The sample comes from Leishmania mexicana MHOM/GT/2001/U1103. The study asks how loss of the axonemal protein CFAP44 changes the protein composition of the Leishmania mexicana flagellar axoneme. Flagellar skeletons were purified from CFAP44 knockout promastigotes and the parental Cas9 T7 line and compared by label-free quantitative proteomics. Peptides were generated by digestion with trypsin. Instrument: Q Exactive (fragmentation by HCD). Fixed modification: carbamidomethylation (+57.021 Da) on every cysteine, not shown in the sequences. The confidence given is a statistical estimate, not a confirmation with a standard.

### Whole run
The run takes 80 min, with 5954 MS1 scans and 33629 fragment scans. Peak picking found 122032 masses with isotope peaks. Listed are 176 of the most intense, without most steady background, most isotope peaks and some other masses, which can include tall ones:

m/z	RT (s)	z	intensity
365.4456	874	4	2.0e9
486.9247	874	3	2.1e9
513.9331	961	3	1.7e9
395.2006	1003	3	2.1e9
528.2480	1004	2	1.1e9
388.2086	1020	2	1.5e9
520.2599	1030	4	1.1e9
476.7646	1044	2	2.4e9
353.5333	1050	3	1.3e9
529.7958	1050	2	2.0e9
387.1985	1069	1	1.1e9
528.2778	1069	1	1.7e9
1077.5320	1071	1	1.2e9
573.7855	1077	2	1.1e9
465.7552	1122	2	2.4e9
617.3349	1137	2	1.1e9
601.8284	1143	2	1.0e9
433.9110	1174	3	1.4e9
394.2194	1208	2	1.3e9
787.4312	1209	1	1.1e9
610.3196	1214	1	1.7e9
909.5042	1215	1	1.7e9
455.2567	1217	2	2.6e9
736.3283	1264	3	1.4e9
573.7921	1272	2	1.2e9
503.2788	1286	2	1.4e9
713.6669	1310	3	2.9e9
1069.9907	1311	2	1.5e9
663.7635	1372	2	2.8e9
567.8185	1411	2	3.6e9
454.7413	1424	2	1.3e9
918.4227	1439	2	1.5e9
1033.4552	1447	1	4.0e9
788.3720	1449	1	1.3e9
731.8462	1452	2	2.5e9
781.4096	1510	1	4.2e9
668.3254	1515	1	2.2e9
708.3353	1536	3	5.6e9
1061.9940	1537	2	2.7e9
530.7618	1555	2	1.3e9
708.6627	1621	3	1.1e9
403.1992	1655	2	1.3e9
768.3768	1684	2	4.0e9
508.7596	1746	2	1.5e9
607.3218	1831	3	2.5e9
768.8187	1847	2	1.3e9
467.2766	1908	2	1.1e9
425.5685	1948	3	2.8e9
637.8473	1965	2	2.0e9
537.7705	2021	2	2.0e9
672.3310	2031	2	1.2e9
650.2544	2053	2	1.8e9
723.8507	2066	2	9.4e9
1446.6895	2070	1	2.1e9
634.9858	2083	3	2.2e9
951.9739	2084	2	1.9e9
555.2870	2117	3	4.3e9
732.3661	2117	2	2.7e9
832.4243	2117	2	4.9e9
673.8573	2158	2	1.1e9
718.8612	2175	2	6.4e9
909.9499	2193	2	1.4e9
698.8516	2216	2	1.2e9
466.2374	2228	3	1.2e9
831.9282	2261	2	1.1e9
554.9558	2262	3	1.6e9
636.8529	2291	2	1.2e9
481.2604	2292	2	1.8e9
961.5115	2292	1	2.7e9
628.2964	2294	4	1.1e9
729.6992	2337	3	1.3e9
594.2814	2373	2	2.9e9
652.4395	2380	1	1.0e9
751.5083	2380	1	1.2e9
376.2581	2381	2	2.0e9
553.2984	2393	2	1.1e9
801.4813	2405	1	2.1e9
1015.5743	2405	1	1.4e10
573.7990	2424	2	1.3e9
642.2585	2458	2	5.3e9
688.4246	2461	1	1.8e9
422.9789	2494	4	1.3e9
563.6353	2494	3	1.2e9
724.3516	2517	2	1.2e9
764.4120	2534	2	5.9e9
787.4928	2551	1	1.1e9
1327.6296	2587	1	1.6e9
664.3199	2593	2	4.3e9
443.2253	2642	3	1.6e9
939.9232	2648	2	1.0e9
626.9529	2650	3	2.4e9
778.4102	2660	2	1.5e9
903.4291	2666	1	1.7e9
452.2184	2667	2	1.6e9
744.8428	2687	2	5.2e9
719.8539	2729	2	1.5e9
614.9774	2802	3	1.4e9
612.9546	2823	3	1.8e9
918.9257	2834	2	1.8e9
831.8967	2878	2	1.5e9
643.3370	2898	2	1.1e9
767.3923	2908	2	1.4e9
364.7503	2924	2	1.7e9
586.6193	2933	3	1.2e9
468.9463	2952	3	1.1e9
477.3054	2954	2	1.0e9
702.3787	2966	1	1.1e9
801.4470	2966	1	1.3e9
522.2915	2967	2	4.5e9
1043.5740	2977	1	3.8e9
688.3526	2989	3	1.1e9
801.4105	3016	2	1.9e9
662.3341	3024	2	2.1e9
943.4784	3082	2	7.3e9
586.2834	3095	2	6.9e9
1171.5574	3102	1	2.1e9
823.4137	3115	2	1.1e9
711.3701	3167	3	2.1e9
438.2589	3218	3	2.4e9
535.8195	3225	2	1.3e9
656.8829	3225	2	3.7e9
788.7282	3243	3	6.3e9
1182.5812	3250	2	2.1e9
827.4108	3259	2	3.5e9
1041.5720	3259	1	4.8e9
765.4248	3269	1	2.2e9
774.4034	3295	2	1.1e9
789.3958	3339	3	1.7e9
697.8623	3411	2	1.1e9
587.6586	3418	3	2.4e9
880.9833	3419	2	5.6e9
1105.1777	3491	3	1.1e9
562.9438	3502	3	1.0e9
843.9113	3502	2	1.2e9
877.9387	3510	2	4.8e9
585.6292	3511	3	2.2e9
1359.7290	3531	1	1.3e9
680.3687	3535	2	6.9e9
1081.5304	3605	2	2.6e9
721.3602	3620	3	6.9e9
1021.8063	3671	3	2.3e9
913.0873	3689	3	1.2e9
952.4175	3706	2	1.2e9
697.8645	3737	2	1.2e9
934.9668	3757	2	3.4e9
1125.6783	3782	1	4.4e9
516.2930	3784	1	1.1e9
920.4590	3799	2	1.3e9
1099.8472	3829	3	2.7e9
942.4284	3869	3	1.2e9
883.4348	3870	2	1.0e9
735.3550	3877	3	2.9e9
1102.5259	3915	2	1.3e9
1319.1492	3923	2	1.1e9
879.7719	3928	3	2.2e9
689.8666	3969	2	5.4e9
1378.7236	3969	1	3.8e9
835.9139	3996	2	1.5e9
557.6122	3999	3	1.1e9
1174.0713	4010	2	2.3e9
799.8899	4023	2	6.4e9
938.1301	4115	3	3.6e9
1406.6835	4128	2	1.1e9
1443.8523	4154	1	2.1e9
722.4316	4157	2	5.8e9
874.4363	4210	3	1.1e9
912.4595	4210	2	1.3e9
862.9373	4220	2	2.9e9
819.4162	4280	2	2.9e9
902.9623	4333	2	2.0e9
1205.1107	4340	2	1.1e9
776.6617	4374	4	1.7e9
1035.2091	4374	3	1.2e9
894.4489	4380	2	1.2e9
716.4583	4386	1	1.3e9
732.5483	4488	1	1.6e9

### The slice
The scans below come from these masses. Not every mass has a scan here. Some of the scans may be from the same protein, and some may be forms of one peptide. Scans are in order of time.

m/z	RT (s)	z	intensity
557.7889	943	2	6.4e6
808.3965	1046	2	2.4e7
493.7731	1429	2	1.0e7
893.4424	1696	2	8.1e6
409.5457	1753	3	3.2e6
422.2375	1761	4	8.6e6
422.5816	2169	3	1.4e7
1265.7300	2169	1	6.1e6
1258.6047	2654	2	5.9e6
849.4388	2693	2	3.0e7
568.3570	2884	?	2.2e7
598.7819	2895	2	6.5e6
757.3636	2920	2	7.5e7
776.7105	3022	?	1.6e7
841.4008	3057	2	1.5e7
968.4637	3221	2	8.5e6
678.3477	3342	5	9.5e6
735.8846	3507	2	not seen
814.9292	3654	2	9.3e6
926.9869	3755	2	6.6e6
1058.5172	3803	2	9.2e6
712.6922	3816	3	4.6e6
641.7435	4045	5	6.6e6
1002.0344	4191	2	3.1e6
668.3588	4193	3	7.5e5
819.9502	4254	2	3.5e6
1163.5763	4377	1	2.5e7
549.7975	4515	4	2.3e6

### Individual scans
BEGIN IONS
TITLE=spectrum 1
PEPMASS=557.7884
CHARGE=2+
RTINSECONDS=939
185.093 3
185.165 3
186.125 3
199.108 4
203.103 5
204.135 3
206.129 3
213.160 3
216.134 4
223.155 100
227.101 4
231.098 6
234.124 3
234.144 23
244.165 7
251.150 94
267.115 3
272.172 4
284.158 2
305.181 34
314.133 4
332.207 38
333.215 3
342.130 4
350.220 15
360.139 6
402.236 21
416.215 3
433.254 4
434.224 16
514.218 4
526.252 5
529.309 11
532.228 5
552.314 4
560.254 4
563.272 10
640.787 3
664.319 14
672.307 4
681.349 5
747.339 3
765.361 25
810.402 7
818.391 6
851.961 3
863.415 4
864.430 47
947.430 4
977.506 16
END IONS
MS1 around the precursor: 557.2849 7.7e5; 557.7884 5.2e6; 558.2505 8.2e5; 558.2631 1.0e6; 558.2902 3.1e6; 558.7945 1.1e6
Likeliest peptide: HLVTTEEASK
Est. probability: 0.99
From: CUE domain-containing protein (LMXM_36_5700, E9AU04)
Peak identities: [(185.093, "internal-TT-H2O"), (185.165, "internal-LV-CO"), (203.103, "internal-TT"), (213.160, "internal-LV"), (216.134, "y2-H2O"), (223.155, "a2"), (231.098, "internal-TE"), (234.144, "y2"), (251.150, "b2"), (305.181, "y3"), (332.207, "b3-H2O"), (342.130, "internal-TEE-H2O"), (350.220, "b3"), (360.139, "internal-TEE"), (416.215, "y4-H2O"), (433.254, "b4-H2O"), (434.224, "y4"), (552.314, "b5"), (563.272, "y5"), (664.319, "y6"), (681.349, "b6"), (765.361, "y7"), (810.402, "b7"), (863.415, "b8-H2O"), (864.430, "y8"), (977.506, "y9")]

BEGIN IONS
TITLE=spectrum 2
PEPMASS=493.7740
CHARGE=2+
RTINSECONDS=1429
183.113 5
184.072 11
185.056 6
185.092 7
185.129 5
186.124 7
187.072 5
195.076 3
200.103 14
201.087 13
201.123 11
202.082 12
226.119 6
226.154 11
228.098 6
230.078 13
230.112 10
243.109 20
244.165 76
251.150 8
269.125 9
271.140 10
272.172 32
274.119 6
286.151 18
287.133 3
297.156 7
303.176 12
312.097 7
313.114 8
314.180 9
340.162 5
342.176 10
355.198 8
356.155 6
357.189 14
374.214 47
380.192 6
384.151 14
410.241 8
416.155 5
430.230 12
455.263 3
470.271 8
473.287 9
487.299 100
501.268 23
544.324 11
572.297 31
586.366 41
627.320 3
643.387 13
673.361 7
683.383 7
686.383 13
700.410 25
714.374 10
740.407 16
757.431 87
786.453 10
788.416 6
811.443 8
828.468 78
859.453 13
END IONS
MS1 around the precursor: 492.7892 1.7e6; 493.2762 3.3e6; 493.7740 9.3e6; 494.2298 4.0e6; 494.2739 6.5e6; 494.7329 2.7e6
Likeliest peptide: SAAGNVLAQR
Est. probability: 0.99
From: Uncharacterized protein (LMXM_36_6010, E9AU36)
Peak identities: [(185.129, "internal-LA"), (200.103, "internal-AQ"), (230.112, "b3"), (243.109, "internal-AGN"), (269.125, "b4-H2O"), (271.140, "internal-GNV"), (286.151, "y2-NH3"), (287.133, "b4"), (303.176, "y2"), (342.176, "internal-AGNV"), (357.189, "y3-NH3"), (374.214, "y3"), (384.151, "b5-NH3"), (470.271, "y4-NH3"), (487.299, "y4"), (586.366, "y5"), (683.383, "y6-NH3"), (700.410, "y6"), (740.407, "y7-NH3"), (757.431, "y7"), (811.443, "y8-NH3"), (828.468, "y8")]

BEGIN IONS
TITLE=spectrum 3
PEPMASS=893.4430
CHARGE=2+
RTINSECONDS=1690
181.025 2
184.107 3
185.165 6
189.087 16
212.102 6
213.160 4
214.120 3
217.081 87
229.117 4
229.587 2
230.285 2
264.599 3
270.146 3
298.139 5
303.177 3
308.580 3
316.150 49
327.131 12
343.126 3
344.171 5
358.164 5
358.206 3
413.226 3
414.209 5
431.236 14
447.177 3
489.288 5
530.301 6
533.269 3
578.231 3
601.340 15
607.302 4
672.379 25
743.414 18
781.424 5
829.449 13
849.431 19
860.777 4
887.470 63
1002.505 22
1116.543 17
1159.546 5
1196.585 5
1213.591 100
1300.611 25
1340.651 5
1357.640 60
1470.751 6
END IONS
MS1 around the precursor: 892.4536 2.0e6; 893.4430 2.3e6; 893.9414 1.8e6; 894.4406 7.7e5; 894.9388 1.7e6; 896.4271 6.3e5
Likeliest peptide: SEVIGSPNDGSAAAVQQR
Est. probability: 0.99
From: Uncharacterized protein (LMXM_36_6010, E9AU36)
Peak identities: [(184.107, "internal-PN-CO"), (185.165, "internal-VI-CO"), (189.087, "a2"), (212.102, "internal-PN"), (213.160, "internal-VI"), (214.120, "internal-AAA"), (217.081, "b2"), (229.117, "internal-EV"), (298.139, "b3-H2O"), (303.177, "y2"), (316.150, "b3"), (327.131, "internal-PND"), (413.226, "y3-H2O"), (414.209, "y3-NH3"), (431.236, "y3"), (530.301, "y4"), (601.340, "y5"), (607.302, "y12++"), (672.379, "y6"), (743.414, "y7"), (887.470, "y9"), (1002.505, "y10"), (1116.543, "y11"), (1213.591, "y12"), (1300.611, "y13"), (1357.640, "y14")]

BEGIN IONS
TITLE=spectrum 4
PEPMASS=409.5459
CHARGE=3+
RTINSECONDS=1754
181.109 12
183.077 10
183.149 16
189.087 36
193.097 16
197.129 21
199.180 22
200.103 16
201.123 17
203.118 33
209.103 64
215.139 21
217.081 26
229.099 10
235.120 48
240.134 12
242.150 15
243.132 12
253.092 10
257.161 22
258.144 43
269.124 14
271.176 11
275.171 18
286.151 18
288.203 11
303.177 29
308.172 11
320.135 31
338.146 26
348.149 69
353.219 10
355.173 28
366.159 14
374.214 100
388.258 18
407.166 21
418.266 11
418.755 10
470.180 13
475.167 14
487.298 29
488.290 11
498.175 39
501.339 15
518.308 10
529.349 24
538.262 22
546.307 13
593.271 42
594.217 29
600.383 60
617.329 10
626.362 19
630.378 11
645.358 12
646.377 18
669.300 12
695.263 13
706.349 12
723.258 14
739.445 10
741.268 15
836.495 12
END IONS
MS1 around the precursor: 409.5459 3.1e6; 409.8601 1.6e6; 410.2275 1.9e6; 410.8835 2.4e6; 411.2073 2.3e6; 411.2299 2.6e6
Likeliest peptide: HAECVELLQK
Est. probability: 0.99
From: Coatomer subunit beta' (LMXM_32_3210, E9B4G0)
Peak identities: [(181.109, "a2"), (209.103, "b2"), (257.161, "y2-H2O"), (258.144, "y2-NH3"), (275.171, "y2"), (320.135, "b3-H2O"), (338.146, "b3"), (388.258, "y3"), (470.180, "a4"), (498.175, "b4"), (501.339, "y4"), (630.378, "y5")]
Further peaks fit a co-eluting peptide: HPMMDELAQR, 3+, precursor 409.86. Ions: b2 235.120, y2 303.177, b3 366.159, y3 374.214, y4 487.298, b6 741.268

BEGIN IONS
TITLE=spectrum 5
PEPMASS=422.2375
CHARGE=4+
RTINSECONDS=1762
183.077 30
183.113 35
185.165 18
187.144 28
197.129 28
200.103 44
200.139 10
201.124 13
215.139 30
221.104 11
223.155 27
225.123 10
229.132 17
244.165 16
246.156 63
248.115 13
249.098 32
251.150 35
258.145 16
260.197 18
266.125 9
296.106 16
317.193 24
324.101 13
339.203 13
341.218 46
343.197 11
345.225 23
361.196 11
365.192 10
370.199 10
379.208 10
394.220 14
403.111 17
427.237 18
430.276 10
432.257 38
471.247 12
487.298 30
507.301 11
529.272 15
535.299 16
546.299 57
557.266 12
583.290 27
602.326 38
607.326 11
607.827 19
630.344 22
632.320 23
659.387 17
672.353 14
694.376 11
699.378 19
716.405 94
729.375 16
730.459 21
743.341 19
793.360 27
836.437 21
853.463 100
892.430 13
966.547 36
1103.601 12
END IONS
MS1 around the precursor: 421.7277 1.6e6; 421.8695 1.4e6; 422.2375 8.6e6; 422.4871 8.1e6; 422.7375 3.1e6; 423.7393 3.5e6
Likeliest peptide: AQVGVQHLHGLNSVAR
Est. probability: 0.99
From: Uncharacterized protein (LMXM_33_4110, E9B5K6)
Peak identities: [(183.077, "b2-NH3"), (200.103, "b2"), (223.155, "internal-HL-CO"), (229.132, "y2-NH3"), (246.156, "y2"), (251.150, "internal-HL"), (258.145, "internal-SVA"), (266.125, "internal-QH"), (345.225, "y3"), (365.192, "internal-VQH"), (379.208, "internal-QHL"), (427.237, "y8++"), (432.257, "y4"), (529.272, "y5-NH3"), (546.299, "y5"), (607.326, "y11-H2O++"), (607.827, "y11-NH3++"), (659.387, "y6"), (694.376, "y13++"), (699.378, "y7-NH3"), (716.405, "y7"), (836.437, "y8-NH3"), (853.463, "y8"), (966.547, "y9"), (1103.601, "y10")]

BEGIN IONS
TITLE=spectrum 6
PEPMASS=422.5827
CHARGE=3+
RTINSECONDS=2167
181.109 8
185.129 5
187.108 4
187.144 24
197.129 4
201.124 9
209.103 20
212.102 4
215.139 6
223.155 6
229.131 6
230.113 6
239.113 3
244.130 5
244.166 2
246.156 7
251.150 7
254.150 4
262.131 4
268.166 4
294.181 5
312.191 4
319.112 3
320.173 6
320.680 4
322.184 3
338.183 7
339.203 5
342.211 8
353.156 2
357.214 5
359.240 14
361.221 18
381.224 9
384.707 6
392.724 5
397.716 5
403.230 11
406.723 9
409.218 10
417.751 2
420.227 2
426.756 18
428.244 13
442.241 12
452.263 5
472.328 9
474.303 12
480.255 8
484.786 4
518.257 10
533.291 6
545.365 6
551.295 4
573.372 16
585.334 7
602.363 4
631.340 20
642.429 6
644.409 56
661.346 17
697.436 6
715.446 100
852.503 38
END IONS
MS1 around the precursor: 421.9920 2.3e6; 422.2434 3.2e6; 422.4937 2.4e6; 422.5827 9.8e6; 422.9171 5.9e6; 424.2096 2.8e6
Likeliest peptide: AAASLHAATILAR
Est. probability: 0.99
From: Uncharacterized protein (LMXM_33_4110, E9B5K6)
Peak identities: [(181.109, "internal-HA-CO"), (185.129, "internal-LA"), (187.144, "internal-TI-CO"), (197.129, "internal-TI-H2O"), (201.124, "internal-SL"), (209.103, "internal-HA"), (212.102, "internal-AAS-H2O"), (215.139, "internal-TI"), (223.155, "internal-LH-CO"), (229.131, "y2-NH3"), (230.113, "internal-AAS"), (244.130, "internal-AAT"), (246.156, "y2"), (251.150, "internal-LH"), (338.183, "b8-H2O++"), (342.211, "y3-NH3"), (357.214, "internal-AATI"), (359.240, "y3"), (397.716, "b9++"), (409.218, "internal-ASLH"), (417.751, "y8-H2O++"), (426.756, "y8++"), (472.328, "y4"), (551.295, "b6"), (573.372, "y5"), (644.409, "y6"), (697.436, "y7-H2O"), (715.446, "y7"), (852.503, "y8")]

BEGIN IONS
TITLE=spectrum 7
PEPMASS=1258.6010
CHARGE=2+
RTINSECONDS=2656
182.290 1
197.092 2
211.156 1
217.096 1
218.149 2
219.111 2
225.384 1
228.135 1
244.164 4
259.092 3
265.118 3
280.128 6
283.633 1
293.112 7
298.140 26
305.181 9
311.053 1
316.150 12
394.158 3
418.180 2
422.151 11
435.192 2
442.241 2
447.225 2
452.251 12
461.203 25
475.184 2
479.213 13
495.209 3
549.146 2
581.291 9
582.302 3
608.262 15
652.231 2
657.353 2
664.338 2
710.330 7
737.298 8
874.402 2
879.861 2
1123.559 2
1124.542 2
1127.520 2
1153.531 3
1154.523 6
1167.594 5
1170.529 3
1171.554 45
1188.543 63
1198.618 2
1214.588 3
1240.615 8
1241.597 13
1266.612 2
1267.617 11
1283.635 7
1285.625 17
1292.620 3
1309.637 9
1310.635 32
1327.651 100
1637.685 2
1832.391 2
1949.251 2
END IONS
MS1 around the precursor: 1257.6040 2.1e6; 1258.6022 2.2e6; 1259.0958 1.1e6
Likeliest peptide: no reliable match

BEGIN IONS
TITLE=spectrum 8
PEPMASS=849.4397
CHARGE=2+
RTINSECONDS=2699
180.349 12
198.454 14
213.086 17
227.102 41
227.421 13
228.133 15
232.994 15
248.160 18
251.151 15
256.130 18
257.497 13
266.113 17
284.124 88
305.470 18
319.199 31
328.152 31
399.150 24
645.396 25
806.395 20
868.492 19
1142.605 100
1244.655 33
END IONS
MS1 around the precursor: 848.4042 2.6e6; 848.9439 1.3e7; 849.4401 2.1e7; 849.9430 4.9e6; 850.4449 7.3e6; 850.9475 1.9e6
Likeliest peptide: AVGPETPDGEVLNVATK selected as M+1
Est. probability: 0.90
From: Coatomer subunit beta' (LMXM_32_3210, E9B4G0)
Peak identities: [(228.133, "b3"), (248.160, "y2"), (266.113, "internal-GPE-H2O"), (284.124, "internal-GPE"), (319.199, "y3"), (328.152, "internal-PET"), (399.150, "internal-PDGE"), (645.396, "y6"), (1142.605, "y11")]

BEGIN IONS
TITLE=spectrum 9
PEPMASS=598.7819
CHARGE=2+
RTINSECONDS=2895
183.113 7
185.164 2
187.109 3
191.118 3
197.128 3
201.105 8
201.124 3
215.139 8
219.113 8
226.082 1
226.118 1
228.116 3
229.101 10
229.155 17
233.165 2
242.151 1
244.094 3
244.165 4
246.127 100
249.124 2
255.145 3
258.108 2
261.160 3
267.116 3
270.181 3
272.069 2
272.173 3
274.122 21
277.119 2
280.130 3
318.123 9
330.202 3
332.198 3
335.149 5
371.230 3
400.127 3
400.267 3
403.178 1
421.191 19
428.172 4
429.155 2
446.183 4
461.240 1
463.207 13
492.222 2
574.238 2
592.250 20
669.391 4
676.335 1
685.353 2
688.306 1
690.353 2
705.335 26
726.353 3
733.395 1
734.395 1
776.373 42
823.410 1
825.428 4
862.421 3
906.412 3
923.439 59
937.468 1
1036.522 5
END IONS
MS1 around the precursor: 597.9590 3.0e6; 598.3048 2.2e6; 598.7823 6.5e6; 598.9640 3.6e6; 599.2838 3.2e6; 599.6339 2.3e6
Likeliest peptide: CLFAIEQCR
Est. probability: 0.99
From: Uncharacterized protein (LMXM_33_4110, E9B5K6)
Peak identities: [(191.118, "internal-FA-CO"), (219.113, "internal-FA"), (233.165, "internal-LF-CO"), (246.127, "a2"), (258.108, "internal-EQ"), (261.160, "internal-LF"), (274.122, "b2"), (318.123, "y2-NH3"), (332.198, "internal-LFA"), (335.149, "y2"), (403.178, "b3-H2O"), (421.191, "b3"), (446.183, "y3-NH3"), (461.240, "internal-FAIE"), (463.207, "y3"), (492.222, "b4"), (574.238, "y4-H2O"), (592.250, "y4"), (688.306, "y5-NH3"), (705.335, "y5"), (776.373, "y6"), (906.412, "y7-NH3"), (923.439, "y7"), (1036.522, "y8")]

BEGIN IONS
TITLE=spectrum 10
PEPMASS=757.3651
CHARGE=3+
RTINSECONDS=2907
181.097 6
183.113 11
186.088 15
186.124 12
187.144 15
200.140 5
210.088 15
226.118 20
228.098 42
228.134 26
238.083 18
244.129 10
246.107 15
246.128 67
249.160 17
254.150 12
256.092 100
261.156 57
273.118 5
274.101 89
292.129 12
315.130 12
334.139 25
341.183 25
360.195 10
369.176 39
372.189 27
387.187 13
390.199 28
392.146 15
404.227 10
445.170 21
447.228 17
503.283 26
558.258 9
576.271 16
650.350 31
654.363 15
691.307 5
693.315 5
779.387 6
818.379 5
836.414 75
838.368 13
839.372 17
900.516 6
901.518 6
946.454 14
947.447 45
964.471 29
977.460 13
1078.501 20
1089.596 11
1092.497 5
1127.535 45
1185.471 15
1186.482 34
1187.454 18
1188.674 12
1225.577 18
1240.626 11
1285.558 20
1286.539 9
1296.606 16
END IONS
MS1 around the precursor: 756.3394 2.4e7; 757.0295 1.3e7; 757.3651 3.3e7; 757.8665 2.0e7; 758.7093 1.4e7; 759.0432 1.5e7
Likeliest peptide: CLQSGQANLAFTCYHLTQR selected as M+2
Est. probability: 0.80
Also possible: other (0.20)
From: Coatomer subunit beta' (LMXM_32_3210, E9B4G0), if the peptide is right
Peak identities: [(246.128, "a2"), (404.227, "y3"), (654.363, "y5"), (977.460, "y7"), (1078.501, "y8"), (1225.577, "y9"), (1296.606, "y10")]

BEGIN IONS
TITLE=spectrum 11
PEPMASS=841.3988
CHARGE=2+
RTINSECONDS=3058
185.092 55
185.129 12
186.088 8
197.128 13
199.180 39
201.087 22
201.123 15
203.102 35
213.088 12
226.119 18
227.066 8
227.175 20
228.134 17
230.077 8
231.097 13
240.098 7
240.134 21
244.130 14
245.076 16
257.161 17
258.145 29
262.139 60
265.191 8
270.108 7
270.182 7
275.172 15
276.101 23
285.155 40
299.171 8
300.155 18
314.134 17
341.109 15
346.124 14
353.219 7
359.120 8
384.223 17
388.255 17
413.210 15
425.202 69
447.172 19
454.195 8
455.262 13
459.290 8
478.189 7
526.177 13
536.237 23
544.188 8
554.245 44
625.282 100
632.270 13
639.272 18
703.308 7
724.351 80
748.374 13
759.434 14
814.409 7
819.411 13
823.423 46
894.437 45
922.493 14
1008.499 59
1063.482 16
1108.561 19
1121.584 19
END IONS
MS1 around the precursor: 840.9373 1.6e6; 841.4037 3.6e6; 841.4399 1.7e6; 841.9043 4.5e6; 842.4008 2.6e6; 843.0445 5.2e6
Likeliest peptide: TTEDNLNAVVAEYDK
Est. probability: 0.99
From: Uncharacterized protein (LMXM_36_6010, E9AU36)
Peak identities: [(185.092, "b2-H2O"), (186.088, "internal-NA"), (201.087, "internal-AE"), (203.102, "b2"), (213.088, "internal-TE-H2O"), (227.066, "internal-ED-H2O"), (228.134, "internal-NL"), (230.077, "internal-DN"), (231.097, "internal-TE"), (244.130, "y2-H2O"), (245.076, "internal-ED"), (262.139, "y2"), (270.182, "internal-AVV"), (285.155, "internal-NAV"), (299.171, "internal-LNA"), (300.155, "internal-VAE"), (314.134, "b3-H2O"), (341.109, "internal-EDN-H2O"), (346.124, "internal-TED"), (359.120, "internal-EDN"), (384.223, "internal-NAVV"), (425.202, "y3"), (447.172, "b4"), (536.237, "y4-H2O"), (544.188, "b5-NH3"), (554.245, "y4"), (625.282, "y5"), (724.351, "y6"), (823.423, "y7"), (1008.499, "y9"), (1121.584, "y10")]

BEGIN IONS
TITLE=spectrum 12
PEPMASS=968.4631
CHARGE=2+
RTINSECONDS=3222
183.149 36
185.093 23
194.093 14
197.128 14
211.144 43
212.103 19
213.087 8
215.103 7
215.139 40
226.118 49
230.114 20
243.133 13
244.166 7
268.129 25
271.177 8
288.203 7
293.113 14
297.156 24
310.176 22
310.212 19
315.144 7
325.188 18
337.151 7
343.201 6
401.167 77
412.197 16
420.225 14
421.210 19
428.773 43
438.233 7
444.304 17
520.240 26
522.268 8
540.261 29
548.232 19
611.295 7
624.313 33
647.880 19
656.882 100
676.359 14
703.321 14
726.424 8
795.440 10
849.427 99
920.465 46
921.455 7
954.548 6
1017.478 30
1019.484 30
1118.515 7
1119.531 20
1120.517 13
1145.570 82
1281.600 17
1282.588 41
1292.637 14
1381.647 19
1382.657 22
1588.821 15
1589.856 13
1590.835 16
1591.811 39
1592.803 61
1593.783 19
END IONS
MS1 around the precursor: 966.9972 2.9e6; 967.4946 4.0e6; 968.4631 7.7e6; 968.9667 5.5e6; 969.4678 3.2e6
Likeliest peptide: unidentified

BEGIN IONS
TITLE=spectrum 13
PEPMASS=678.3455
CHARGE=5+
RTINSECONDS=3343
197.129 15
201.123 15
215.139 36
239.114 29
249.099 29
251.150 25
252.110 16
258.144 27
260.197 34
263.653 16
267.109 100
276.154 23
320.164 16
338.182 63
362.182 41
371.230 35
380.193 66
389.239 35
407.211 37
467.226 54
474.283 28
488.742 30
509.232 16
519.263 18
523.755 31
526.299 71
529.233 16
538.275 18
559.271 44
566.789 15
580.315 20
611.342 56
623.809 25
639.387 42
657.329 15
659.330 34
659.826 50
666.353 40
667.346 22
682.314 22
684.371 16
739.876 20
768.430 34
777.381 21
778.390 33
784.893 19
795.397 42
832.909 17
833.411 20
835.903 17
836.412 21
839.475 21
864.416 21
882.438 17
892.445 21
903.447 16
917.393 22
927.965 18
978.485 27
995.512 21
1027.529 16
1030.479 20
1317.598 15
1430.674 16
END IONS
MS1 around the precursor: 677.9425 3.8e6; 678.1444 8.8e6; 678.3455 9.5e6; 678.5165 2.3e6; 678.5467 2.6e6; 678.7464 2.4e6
Likeliest peptide: TVHELSSQLHNALTALDQREDTSAELHELK selected as M+2
Est. probability: 0.90
Also possible: TVHELSSQLHN(+0.98)ALTALDQREDTSAELHELK selected as M+1 (0.05)
The extra dalton could be deamidation or an isotope peak.
From: Uncharacterized protein (LMXM_36_6010, E9AU36)
Peak identities, taking the likeliest candidate: [(197.129, "internal-LT-H2O"), (201.123, "b2"), (215.139, "internal-LT"), (239.114, "internal-HE-CO"), (249.099, "internal-HE-H2O"), (251.150, "internal-LH"), (252.110, "internal-HN"), (260.197, "y2"), (263.653, "y4++"), (267.109, "internal-HE"), (338.182, "b3"), (362.182, "internal-HEL-H2O"), (371.230, "y3-H2O"), (380.193, "internal-HEL"), (389.239, "y3"), (467.226, "b4"), (519.263, "y13+++"), (526.299, "y4"), (529.233, "internal-DQRE"), (566.789, "b10++"), (580.315, "b5"), (623.809, "b11++"), (639.387, "y5"), (659.330, "b12++"), (659.826, "b12++ iso1"), (667.346, "b6"), (768.430, "y6"), (778.390, "y13++"), (835.903, "y14++"), (836.412, "y14++ iso1"), (864.416, "b8-H2O"), (882.438, "b8"), (892.445, "y15++"), (927.965, "y16++"), (978.485, "y17++"), (995.512, "b9"), (1027.529, "y9")]

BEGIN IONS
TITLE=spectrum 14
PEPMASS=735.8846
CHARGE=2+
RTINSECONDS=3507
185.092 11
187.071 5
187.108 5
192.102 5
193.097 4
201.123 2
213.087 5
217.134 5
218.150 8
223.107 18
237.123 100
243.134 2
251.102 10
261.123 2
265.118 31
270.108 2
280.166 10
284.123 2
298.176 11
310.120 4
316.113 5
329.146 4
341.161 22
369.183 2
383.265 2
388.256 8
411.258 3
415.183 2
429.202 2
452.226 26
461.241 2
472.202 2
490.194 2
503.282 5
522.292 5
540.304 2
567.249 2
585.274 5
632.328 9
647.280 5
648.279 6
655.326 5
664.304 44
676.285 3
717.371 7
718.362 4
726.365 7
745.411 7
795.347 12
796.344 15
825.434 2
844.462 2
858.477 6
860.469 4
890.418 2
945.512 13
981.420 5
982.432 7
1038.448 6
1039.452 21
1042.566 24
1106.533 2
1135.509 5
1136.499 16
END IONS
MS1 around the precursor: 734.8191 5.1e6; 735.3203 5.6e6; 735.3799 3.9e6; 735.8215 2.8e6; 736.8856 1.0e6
Likeliest peptide: TYYPSLIEDAVAK selected as M+1
Est. probability: 0.99
From: Coatomer subunit beta' (LMXM_32_3210, E9B4G0)
Peak identities: [(201.123, "y2-NH3"), (218.150, "y2"), (237.123, "a2"), (265.118, "b2"), (280.166, "internal-PSL-H2O"), (298.176, "internal-PSL"), (316.113, "internal-EDA"), (388.256, "y4"), (411.258, "internal-PSLI"), (415.183, "internal-EDAV"), (461.241, "internal-YPSL"), (503.282, "y5"), (540.304, "internal-PSLIE"), (632.328, "y6"), (655.326, "internal-PSLIED"), (726.365, "precursor-H2O++"), (745.411, "y7"), (945.512, "y9"), (1042.566, "y10")]

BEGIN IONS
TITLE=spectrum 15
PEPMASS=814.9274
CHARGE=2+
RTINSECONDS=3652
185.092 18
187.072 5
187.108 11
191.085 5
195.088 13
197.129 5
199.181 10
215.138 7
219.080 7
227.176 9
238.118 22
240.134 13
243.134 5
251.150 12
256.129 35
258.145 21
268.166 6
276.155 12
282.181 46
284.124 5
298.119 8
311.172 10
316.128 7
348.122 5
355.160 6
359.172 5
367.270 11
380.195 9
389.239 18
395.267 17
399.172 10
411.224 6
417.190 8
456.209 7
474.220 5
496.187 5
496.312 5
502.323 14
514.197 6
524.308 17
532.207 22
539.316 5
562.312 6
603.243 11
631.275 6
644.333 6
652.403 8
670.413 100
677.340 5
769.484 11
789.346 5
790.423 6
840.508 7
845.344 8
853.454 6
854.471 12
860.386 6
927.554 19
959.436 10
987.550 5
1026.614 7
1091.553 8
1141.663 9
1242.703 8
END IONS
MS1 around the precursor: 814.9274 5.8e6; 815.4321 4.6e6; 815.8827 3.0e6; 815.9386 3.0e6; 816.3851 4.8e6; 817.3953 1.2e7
Likeliest peptide: APSMTDVSAVPALLEK
Est. probability: 0.90
From: Uncharacterized protein (LMXM_33_4110, E9B5K6)
Peak identities: [(185.092, "internal-PS"), (187.108, "internal-VS"), (191.085, "internal-SM-CO"), (197.129, "internal-VP"), (199.181, "internal-LL-CO"), (215.138, "internal-LE-CO"), (219.080, "internal-SM"), (227.176, "internal-LL"), (238.118, "b3-H2O"), (243.134, "internal-LE"), (256.129, "b3"), (258.145, "y2-H2O"), (268.166, "internal-AVP"), (276.155, "y2"), (282.181, "internal-PAL"), (348.122, "internal-MTD"), (389.239, "y3"), (395.267, "internal-PALL"), (502.323, "y4"), (524.308, "internal-PALLE"), (532.207, "internal-PSMTD"), (562.312, "y11-H2O++"), (603.243, "b6"), (631.275, "internal-PSMTDV"), (652.403, "y6-H2O"), (670.413, "y6"), (769.484, "y7"), (789.346, "b8"), (840.508, "y8"), (860.386, "b9"), (927.554, "y9"), (959.436, "b10"), (1026.614, "y10"), (1141.663, "y11"), (1242.703, "y12")]

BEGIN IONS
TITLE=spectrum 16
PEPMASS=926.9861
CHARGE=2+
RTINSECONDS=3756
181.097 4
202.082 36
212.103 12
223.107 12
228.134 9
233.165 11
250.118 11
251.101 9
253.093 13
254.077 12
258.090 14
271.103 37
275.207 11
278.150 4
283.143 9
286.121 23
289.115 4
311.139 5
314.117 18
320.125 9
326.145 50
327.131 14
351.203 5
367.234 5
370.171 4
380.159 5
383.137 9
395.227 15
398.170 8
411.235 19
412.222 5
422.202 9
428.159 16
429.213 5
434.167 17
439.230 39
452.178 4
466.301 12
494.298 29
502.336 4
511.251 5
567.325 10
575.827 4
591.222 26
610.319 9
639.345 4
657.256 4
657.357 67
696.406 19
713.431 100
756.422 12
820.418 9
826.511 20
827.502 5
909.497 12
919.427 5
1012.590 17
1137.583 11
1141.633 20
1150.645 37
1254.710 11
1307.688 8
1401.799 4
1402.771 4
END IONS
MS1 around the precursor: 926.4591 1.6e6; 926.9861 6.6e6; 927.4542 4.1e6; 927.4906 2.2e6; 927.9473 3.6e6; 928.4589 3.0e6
Likeliest peptide: not identified

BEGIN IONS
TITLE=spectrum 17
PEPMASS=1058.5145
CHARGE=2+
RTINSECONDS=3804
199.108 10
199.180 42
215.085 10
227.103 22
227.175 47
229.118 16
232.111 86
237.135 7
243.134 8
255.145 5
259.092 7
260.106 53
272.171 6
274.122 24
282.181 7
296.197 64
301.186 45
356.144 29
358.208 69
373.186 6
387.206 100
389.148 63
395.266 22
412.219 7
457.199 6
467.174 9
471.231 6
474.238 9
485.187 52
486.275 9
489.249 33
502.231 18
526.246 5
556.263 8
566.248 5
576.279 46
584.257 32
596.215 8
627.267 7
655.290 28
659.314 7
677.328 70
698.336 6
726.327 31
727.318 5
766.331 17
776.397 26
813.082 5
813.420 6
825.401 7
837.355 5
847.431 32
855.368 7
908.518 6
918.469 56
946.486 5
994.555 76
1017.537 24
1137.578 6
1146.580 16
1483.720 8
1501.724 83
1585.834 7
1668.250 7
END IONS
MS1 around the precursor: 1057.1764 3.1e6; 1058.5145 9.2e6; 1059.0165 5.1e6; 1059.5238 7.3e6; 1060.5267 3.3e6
Likeliest peptide: LLCVEPEEEVAAVTSMGPGK
Est. probability: 0.99
From: Uncharacterized protein (LMXM_33_4110, E9B5K6)
Peak identities: [(199.108, "internal-EP-CO"), (199.180, "a2"), (227.103, "internal-EP"), (227.175, "b2"), (229.118, "internal-VE"), (232.111, "internal-CV-CO"), (259.092, "internal-EE"), (260.106, "internal-CV"), (274.122, "internal-LC"), (301.186, "y3"), (356.144, "internal-EPE"), (358.208, "y4"), (387.206, "b3"), (389.148, "internal-CVE"), (485.187, "internal-EPEE"), (486.275, "b4"), (489.249, "y5"), (502.231, "internal-LCVE"), (576.279, "y6"), (584.257, "internal-PEEEV"), (655.290, "internal-PEEEVA"), (659.314, "y7-H2O"), (677.328, "y7"), (776.397, "y8"), (847.431, "y9"), (918.469, "y10"), (1017.537, "y11"), (1146.580, "y12"), (1483.720, "y15-H2O"), (1501.724, "y15")]

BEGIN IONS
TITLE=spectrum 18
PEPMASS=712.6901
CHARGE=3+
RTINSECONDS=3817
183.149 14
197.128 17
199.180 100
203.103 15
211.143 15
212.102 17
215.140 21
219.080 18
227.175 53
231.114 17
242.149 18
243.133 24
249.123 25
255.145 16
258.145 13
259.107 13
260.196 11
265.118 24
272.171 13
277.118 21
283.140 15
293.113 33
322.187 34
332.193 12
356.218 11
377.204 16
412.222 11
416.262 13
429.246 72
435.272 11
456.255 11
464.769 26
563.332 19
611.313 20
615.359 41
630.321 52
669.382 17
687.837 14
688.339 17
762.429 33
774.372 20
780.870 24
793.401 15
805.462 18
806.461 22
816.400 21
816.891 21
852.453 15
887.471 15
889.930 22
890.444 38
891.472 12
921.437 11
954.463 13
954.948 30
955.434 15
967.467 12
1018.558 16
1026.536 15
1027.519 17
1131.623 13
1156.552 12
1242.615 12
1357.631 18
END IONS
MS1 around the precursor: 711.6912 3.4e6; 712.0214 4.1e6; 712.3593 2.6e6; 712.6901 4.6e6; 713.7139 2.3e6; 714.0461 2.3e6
Likeliest peptide: no peptide assigned

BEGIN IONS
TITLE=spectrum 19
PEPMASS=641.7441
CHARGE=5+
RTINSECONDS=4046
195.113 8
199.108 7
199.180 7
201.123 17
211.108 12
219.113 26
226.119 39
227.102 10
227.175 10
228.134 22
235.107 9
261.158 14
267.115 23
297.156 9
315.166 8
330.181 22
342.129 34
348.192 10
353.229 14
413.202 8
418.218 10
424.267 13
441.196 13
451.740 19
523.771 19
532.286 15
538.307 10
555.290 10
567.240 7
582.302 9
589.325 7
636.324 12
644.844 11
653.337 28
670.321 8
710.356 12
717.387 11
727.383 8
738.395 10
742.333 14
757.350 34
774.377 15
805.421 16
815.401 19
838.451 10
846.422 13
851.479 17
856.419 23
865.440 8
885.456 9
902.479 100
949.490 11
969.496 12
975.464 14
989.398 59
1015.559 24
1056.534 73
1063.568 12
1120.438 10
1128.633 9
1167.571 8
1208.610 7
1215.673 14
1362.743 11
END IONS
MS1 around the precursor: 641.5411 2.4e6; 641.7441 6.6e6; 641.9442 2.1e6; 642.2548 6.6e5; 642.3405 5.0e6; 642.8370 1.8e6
Likeliest peptide: no peptide assigned
Several fragments fit a peptide of similar m/z: VQSLVSDFFGGK, 2+, precursor 642.34. Ions: b2 228.134, y3 261.158, b3 315.166, y5 555.290, y6 670.321, y7 757.350, y8 856.419, y10 1056.534

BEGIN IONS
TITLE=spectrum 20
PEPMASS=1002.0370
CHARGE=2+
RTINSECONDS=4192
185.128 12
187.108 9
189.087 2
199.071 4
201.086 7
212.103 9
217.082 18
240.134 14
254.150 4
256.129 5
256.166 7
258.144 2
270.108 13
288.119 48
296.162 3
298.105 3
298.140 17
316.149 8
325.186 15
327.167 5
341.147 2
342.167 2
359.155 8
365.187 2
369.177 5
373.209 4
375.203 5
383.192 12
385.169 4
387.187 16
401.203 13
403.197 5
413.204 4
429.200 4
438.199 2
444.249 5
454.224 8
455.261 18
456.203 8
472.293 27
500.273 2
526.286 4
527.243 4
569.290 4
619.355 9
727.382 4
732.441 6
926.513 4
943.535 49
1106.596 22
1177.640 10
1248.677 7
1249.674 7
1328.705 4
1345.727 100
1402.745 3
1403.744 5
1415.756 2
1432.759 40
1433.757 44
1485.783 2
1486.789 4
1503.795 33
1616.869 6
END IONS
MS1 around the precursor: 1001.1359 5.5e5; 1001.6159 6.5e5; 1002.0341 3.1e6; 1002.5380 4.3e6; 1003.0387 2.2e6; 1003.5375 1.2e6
Likeliest peptide: VSEALASPAAYPNLFPSLR
Est. probability: 0.99
From: Coatomer subunit beta' (LMXM_32_3210, E9B4G0)
Peak identities: [(185.128, "internal-AL"), (187.108, "b2"), (189.087, "internal-SE-CO"), (199.071, "internal-SE-H2O"), (201.086, "internal-EA"), (212.103, "internal-PN"), (217.082, "internal-SE"), (240.134, "internal-PAA"), (256.129, "internal-ASP"), (256.166, "internal-ALA"), (270.108, "internal-SEA-H2O"), (288.119, "internal-SEA"), (298.140, "b3-H2O"), (316.149, "b3"), (325.186, "internal-PNL"), (327.167, "internal-ASPA"), (369.177, "b4-H2O"), (375.203, "internal-NLF"), (387.187, "b4"), (401.203, "internal-SEAL"), (403.197, "internal-PAAY"), (455.261, "y4-NH3"), (472.293, "y4"), (500.273, "b5"), (619.355, "y5"), (732.441, "y6"), (926.513, "y8-NH3"), (943.535, "y8"), (1106.596, "y9"), (1177.640, "y10"), (1248.677, "y11"), (1249.674, "y11 iso1"), (1328.705, "y12-NH3"), (1345.727, "y12"), (1432.759, "y13"), (1433.757, "y13 iso1"), (1485.783, "y14-H2O"), (1486.789, "y14-NH3"), (1503.795, "y14"), (1616.869, "y15")]

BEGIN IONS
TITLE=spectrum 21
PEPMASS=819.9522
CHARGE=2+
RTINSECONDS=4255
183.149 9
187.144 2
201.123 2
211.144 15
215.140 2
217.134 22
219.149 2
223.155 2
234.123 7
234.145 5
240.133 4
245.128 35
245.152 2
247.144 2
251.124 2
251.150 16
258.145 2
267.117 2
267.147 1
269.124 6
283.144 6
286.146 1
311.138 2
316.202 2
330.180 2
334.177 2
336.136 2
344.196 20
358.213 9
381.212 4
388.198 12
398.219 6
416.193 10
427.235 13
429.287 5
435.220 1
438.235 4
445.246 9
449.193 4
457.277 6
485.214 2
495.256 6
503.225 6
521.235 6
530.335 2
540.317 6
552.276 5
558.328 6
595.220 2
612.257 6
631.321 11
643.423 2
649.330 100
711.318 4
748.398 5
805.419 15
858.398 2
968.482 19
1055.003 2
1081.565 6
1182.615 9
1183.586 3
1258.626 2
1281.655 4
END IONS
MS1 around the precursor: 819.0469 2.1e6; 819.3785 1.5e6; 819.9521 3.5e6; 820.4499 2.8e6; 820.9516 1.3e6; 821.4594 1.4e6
Likeliest peptide: IPFVTLYGVPGGGFSK
Est. probability: 0.99
From: Uncharacterized protein (LMXM_33_4110, E9B5K6)
Peak identities: [(183.149, "a2"), (187.144, "internal-TL-CO"), (201.123, "internal-VT"), (211.144, "b2"), (215.140, "internal-TL"), (217.134, "internal-PF-CO"), (219.149, "internal-FV-CO"), (234.145, "y2"), (245.128, "internal-PF"), (247.144, "internal-FV"), (269.124, "internal-PGGG"), (334.177, "internal-LYG"), (344.196, "internal-PFV"), (358.213, "b3"), (381.212, "y3"), (416.193, "internal-PGGGF"), (429.287, "a4"), (435.220, "internal-TLYG"), (438.235, "y4"), (445.246, "internal-PFVT"), (457.277, "b4"), (495.256, "y5"), (503.225, "internal-PGGGFS"), (530.335, "a5"), (540.317, "b5-H2O"), (552.276, "y6"), (558.328, "b5"), (631.321, "y7-H2O"), (649.330, "y7"), (748.398, "y8"), (805.419, "y9"), (968.482, "y10"), (1081.565, "y11"), (1182.615, "y12")]

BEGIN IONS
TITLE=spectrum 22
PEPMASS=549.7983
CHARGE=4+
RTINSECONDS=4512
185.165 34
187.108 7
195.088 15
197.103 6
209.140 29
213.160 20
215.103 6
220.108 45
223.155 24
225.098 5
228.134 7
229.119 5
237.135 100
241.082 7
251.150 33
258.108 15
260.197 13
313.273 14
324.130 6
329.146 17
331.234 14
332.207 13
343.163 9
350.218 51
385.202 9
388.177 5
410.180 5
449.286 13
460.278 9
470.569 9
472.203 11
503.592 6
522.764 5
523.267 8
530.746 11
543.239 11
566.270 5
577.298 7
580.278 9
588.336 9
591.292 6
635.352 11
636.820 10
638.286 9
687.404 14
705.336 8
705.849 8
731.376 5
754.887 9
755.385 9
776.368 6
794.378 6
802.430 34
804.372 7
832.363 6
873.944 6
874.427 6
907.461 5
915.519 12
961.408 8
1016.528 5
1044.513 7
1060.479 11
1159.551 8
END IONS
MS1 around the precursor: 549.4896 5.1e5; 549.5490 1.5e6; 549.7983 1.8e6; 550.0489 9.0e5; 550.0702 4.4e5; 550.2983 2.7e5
Likeliest peptide: unknown

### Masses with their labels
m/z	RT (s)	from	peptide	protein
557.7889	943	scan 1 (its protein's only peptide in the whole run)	HLVTTEEASK	CUE domain-containing protein (E9AU04) (rests on one peptide)
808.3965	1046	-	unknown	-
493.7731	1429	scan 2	SAAGNVLAQR	Uncharacterized protein (E9AU36)
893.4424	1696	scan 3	SEVIGSPNDGSAAAVQQR	Uncharacterized protein (E9AU36)
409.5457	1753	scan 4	HAECVELLQK	Coatomer subunit beta' (E9B4G0)
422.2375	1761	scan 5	AQVGVQHLHGLNSVAR	Uncharacterized protein (E9B5K6)
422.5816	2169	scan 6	AAASLHAATILAR	Uncharacterized protein (E9B5K6)
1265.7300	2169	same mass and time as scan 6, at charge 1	AAASLHAATILAR	Uncharacterized protein (E9B5K6)
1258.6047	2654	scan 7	unknown	-
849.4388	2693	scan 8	AVGPETPDGEVLNVATK selected as M+1	Coatomer subunit beta' (E9B4G0)
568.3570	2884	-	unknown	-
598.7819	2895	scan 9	CLFAIEQCR	Uncharacterized protein (E9B5K6)
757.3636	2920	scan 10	CLQSGQANLAFTCYHLTQR selected as M+2 (uncertain)	Coatomer subunit beta' (E9B4G0), if the peptide is right
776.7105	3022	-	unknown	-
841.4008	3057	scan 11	TTEDNLNAVVAEYDK	Uncharacterized protein (E9AU36)
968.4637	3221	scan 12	unknown	-
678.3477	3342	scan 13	TVHELSSQLHNALTALDQREDTSAELHELK selected as M+2	Uncharacterized protein (E9AU36)
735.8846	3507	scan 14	TYYPSLIEDAVAK selected as M+1	Coatomer subunit beta' (E9B4G0)
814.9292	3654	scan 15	APSMTDVSAVPALLEK	Uncharacterized protein (E9B5K6)
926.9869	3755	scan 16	unknown	-
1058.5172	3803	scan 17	LLCVEPEEEVAAVTSMGPGK	Uncharacterized protein (E9B5K6)
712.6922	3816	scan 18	unknown	-
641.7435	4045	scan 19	unknown	-
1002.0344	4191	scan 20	VSEALASPAAYPNLFPSLR	Coatomer subunit beta' (E9B4G0)
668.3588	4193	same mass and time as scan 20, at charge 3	VSEALASPAAYPNLFPSLR	Coatomer subunit beta' (E9B4G0)
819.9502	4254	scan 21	IPFVTLYGVPGGGFSK	Uncharacterized protein (E9B5K6)
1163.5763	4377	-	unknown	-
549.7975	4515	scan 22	unknown	-

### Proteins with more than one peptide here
- Scans 2, 3, 11 and 13: 4 peptides of Uncharacterized protein (LMXM_36_6010, E9AU36). These scans cover residues 103-120, 135-164, 291-305 and 344-353 of its 670 residues.
- Scans 4, 8, 14 and 20: 4 peptides of Coatomer subunit beta' (LMXM_32_3210, E9B4G0). These scans cover residues 331-347, 739-748, 761-773 and 784-802 of its 884 residues. Scan 10 may belong here too.
- Scans 5, 6, 9, 15, 17 and 21: 6 peptides of Uncharacterized protein (LMXM_33_4110, E9B5K6). These scans cover residues 550-558, 662-674, 1027-1042, 1957-1972, 2188-2207 and 2579-2594 of its 2597 residues.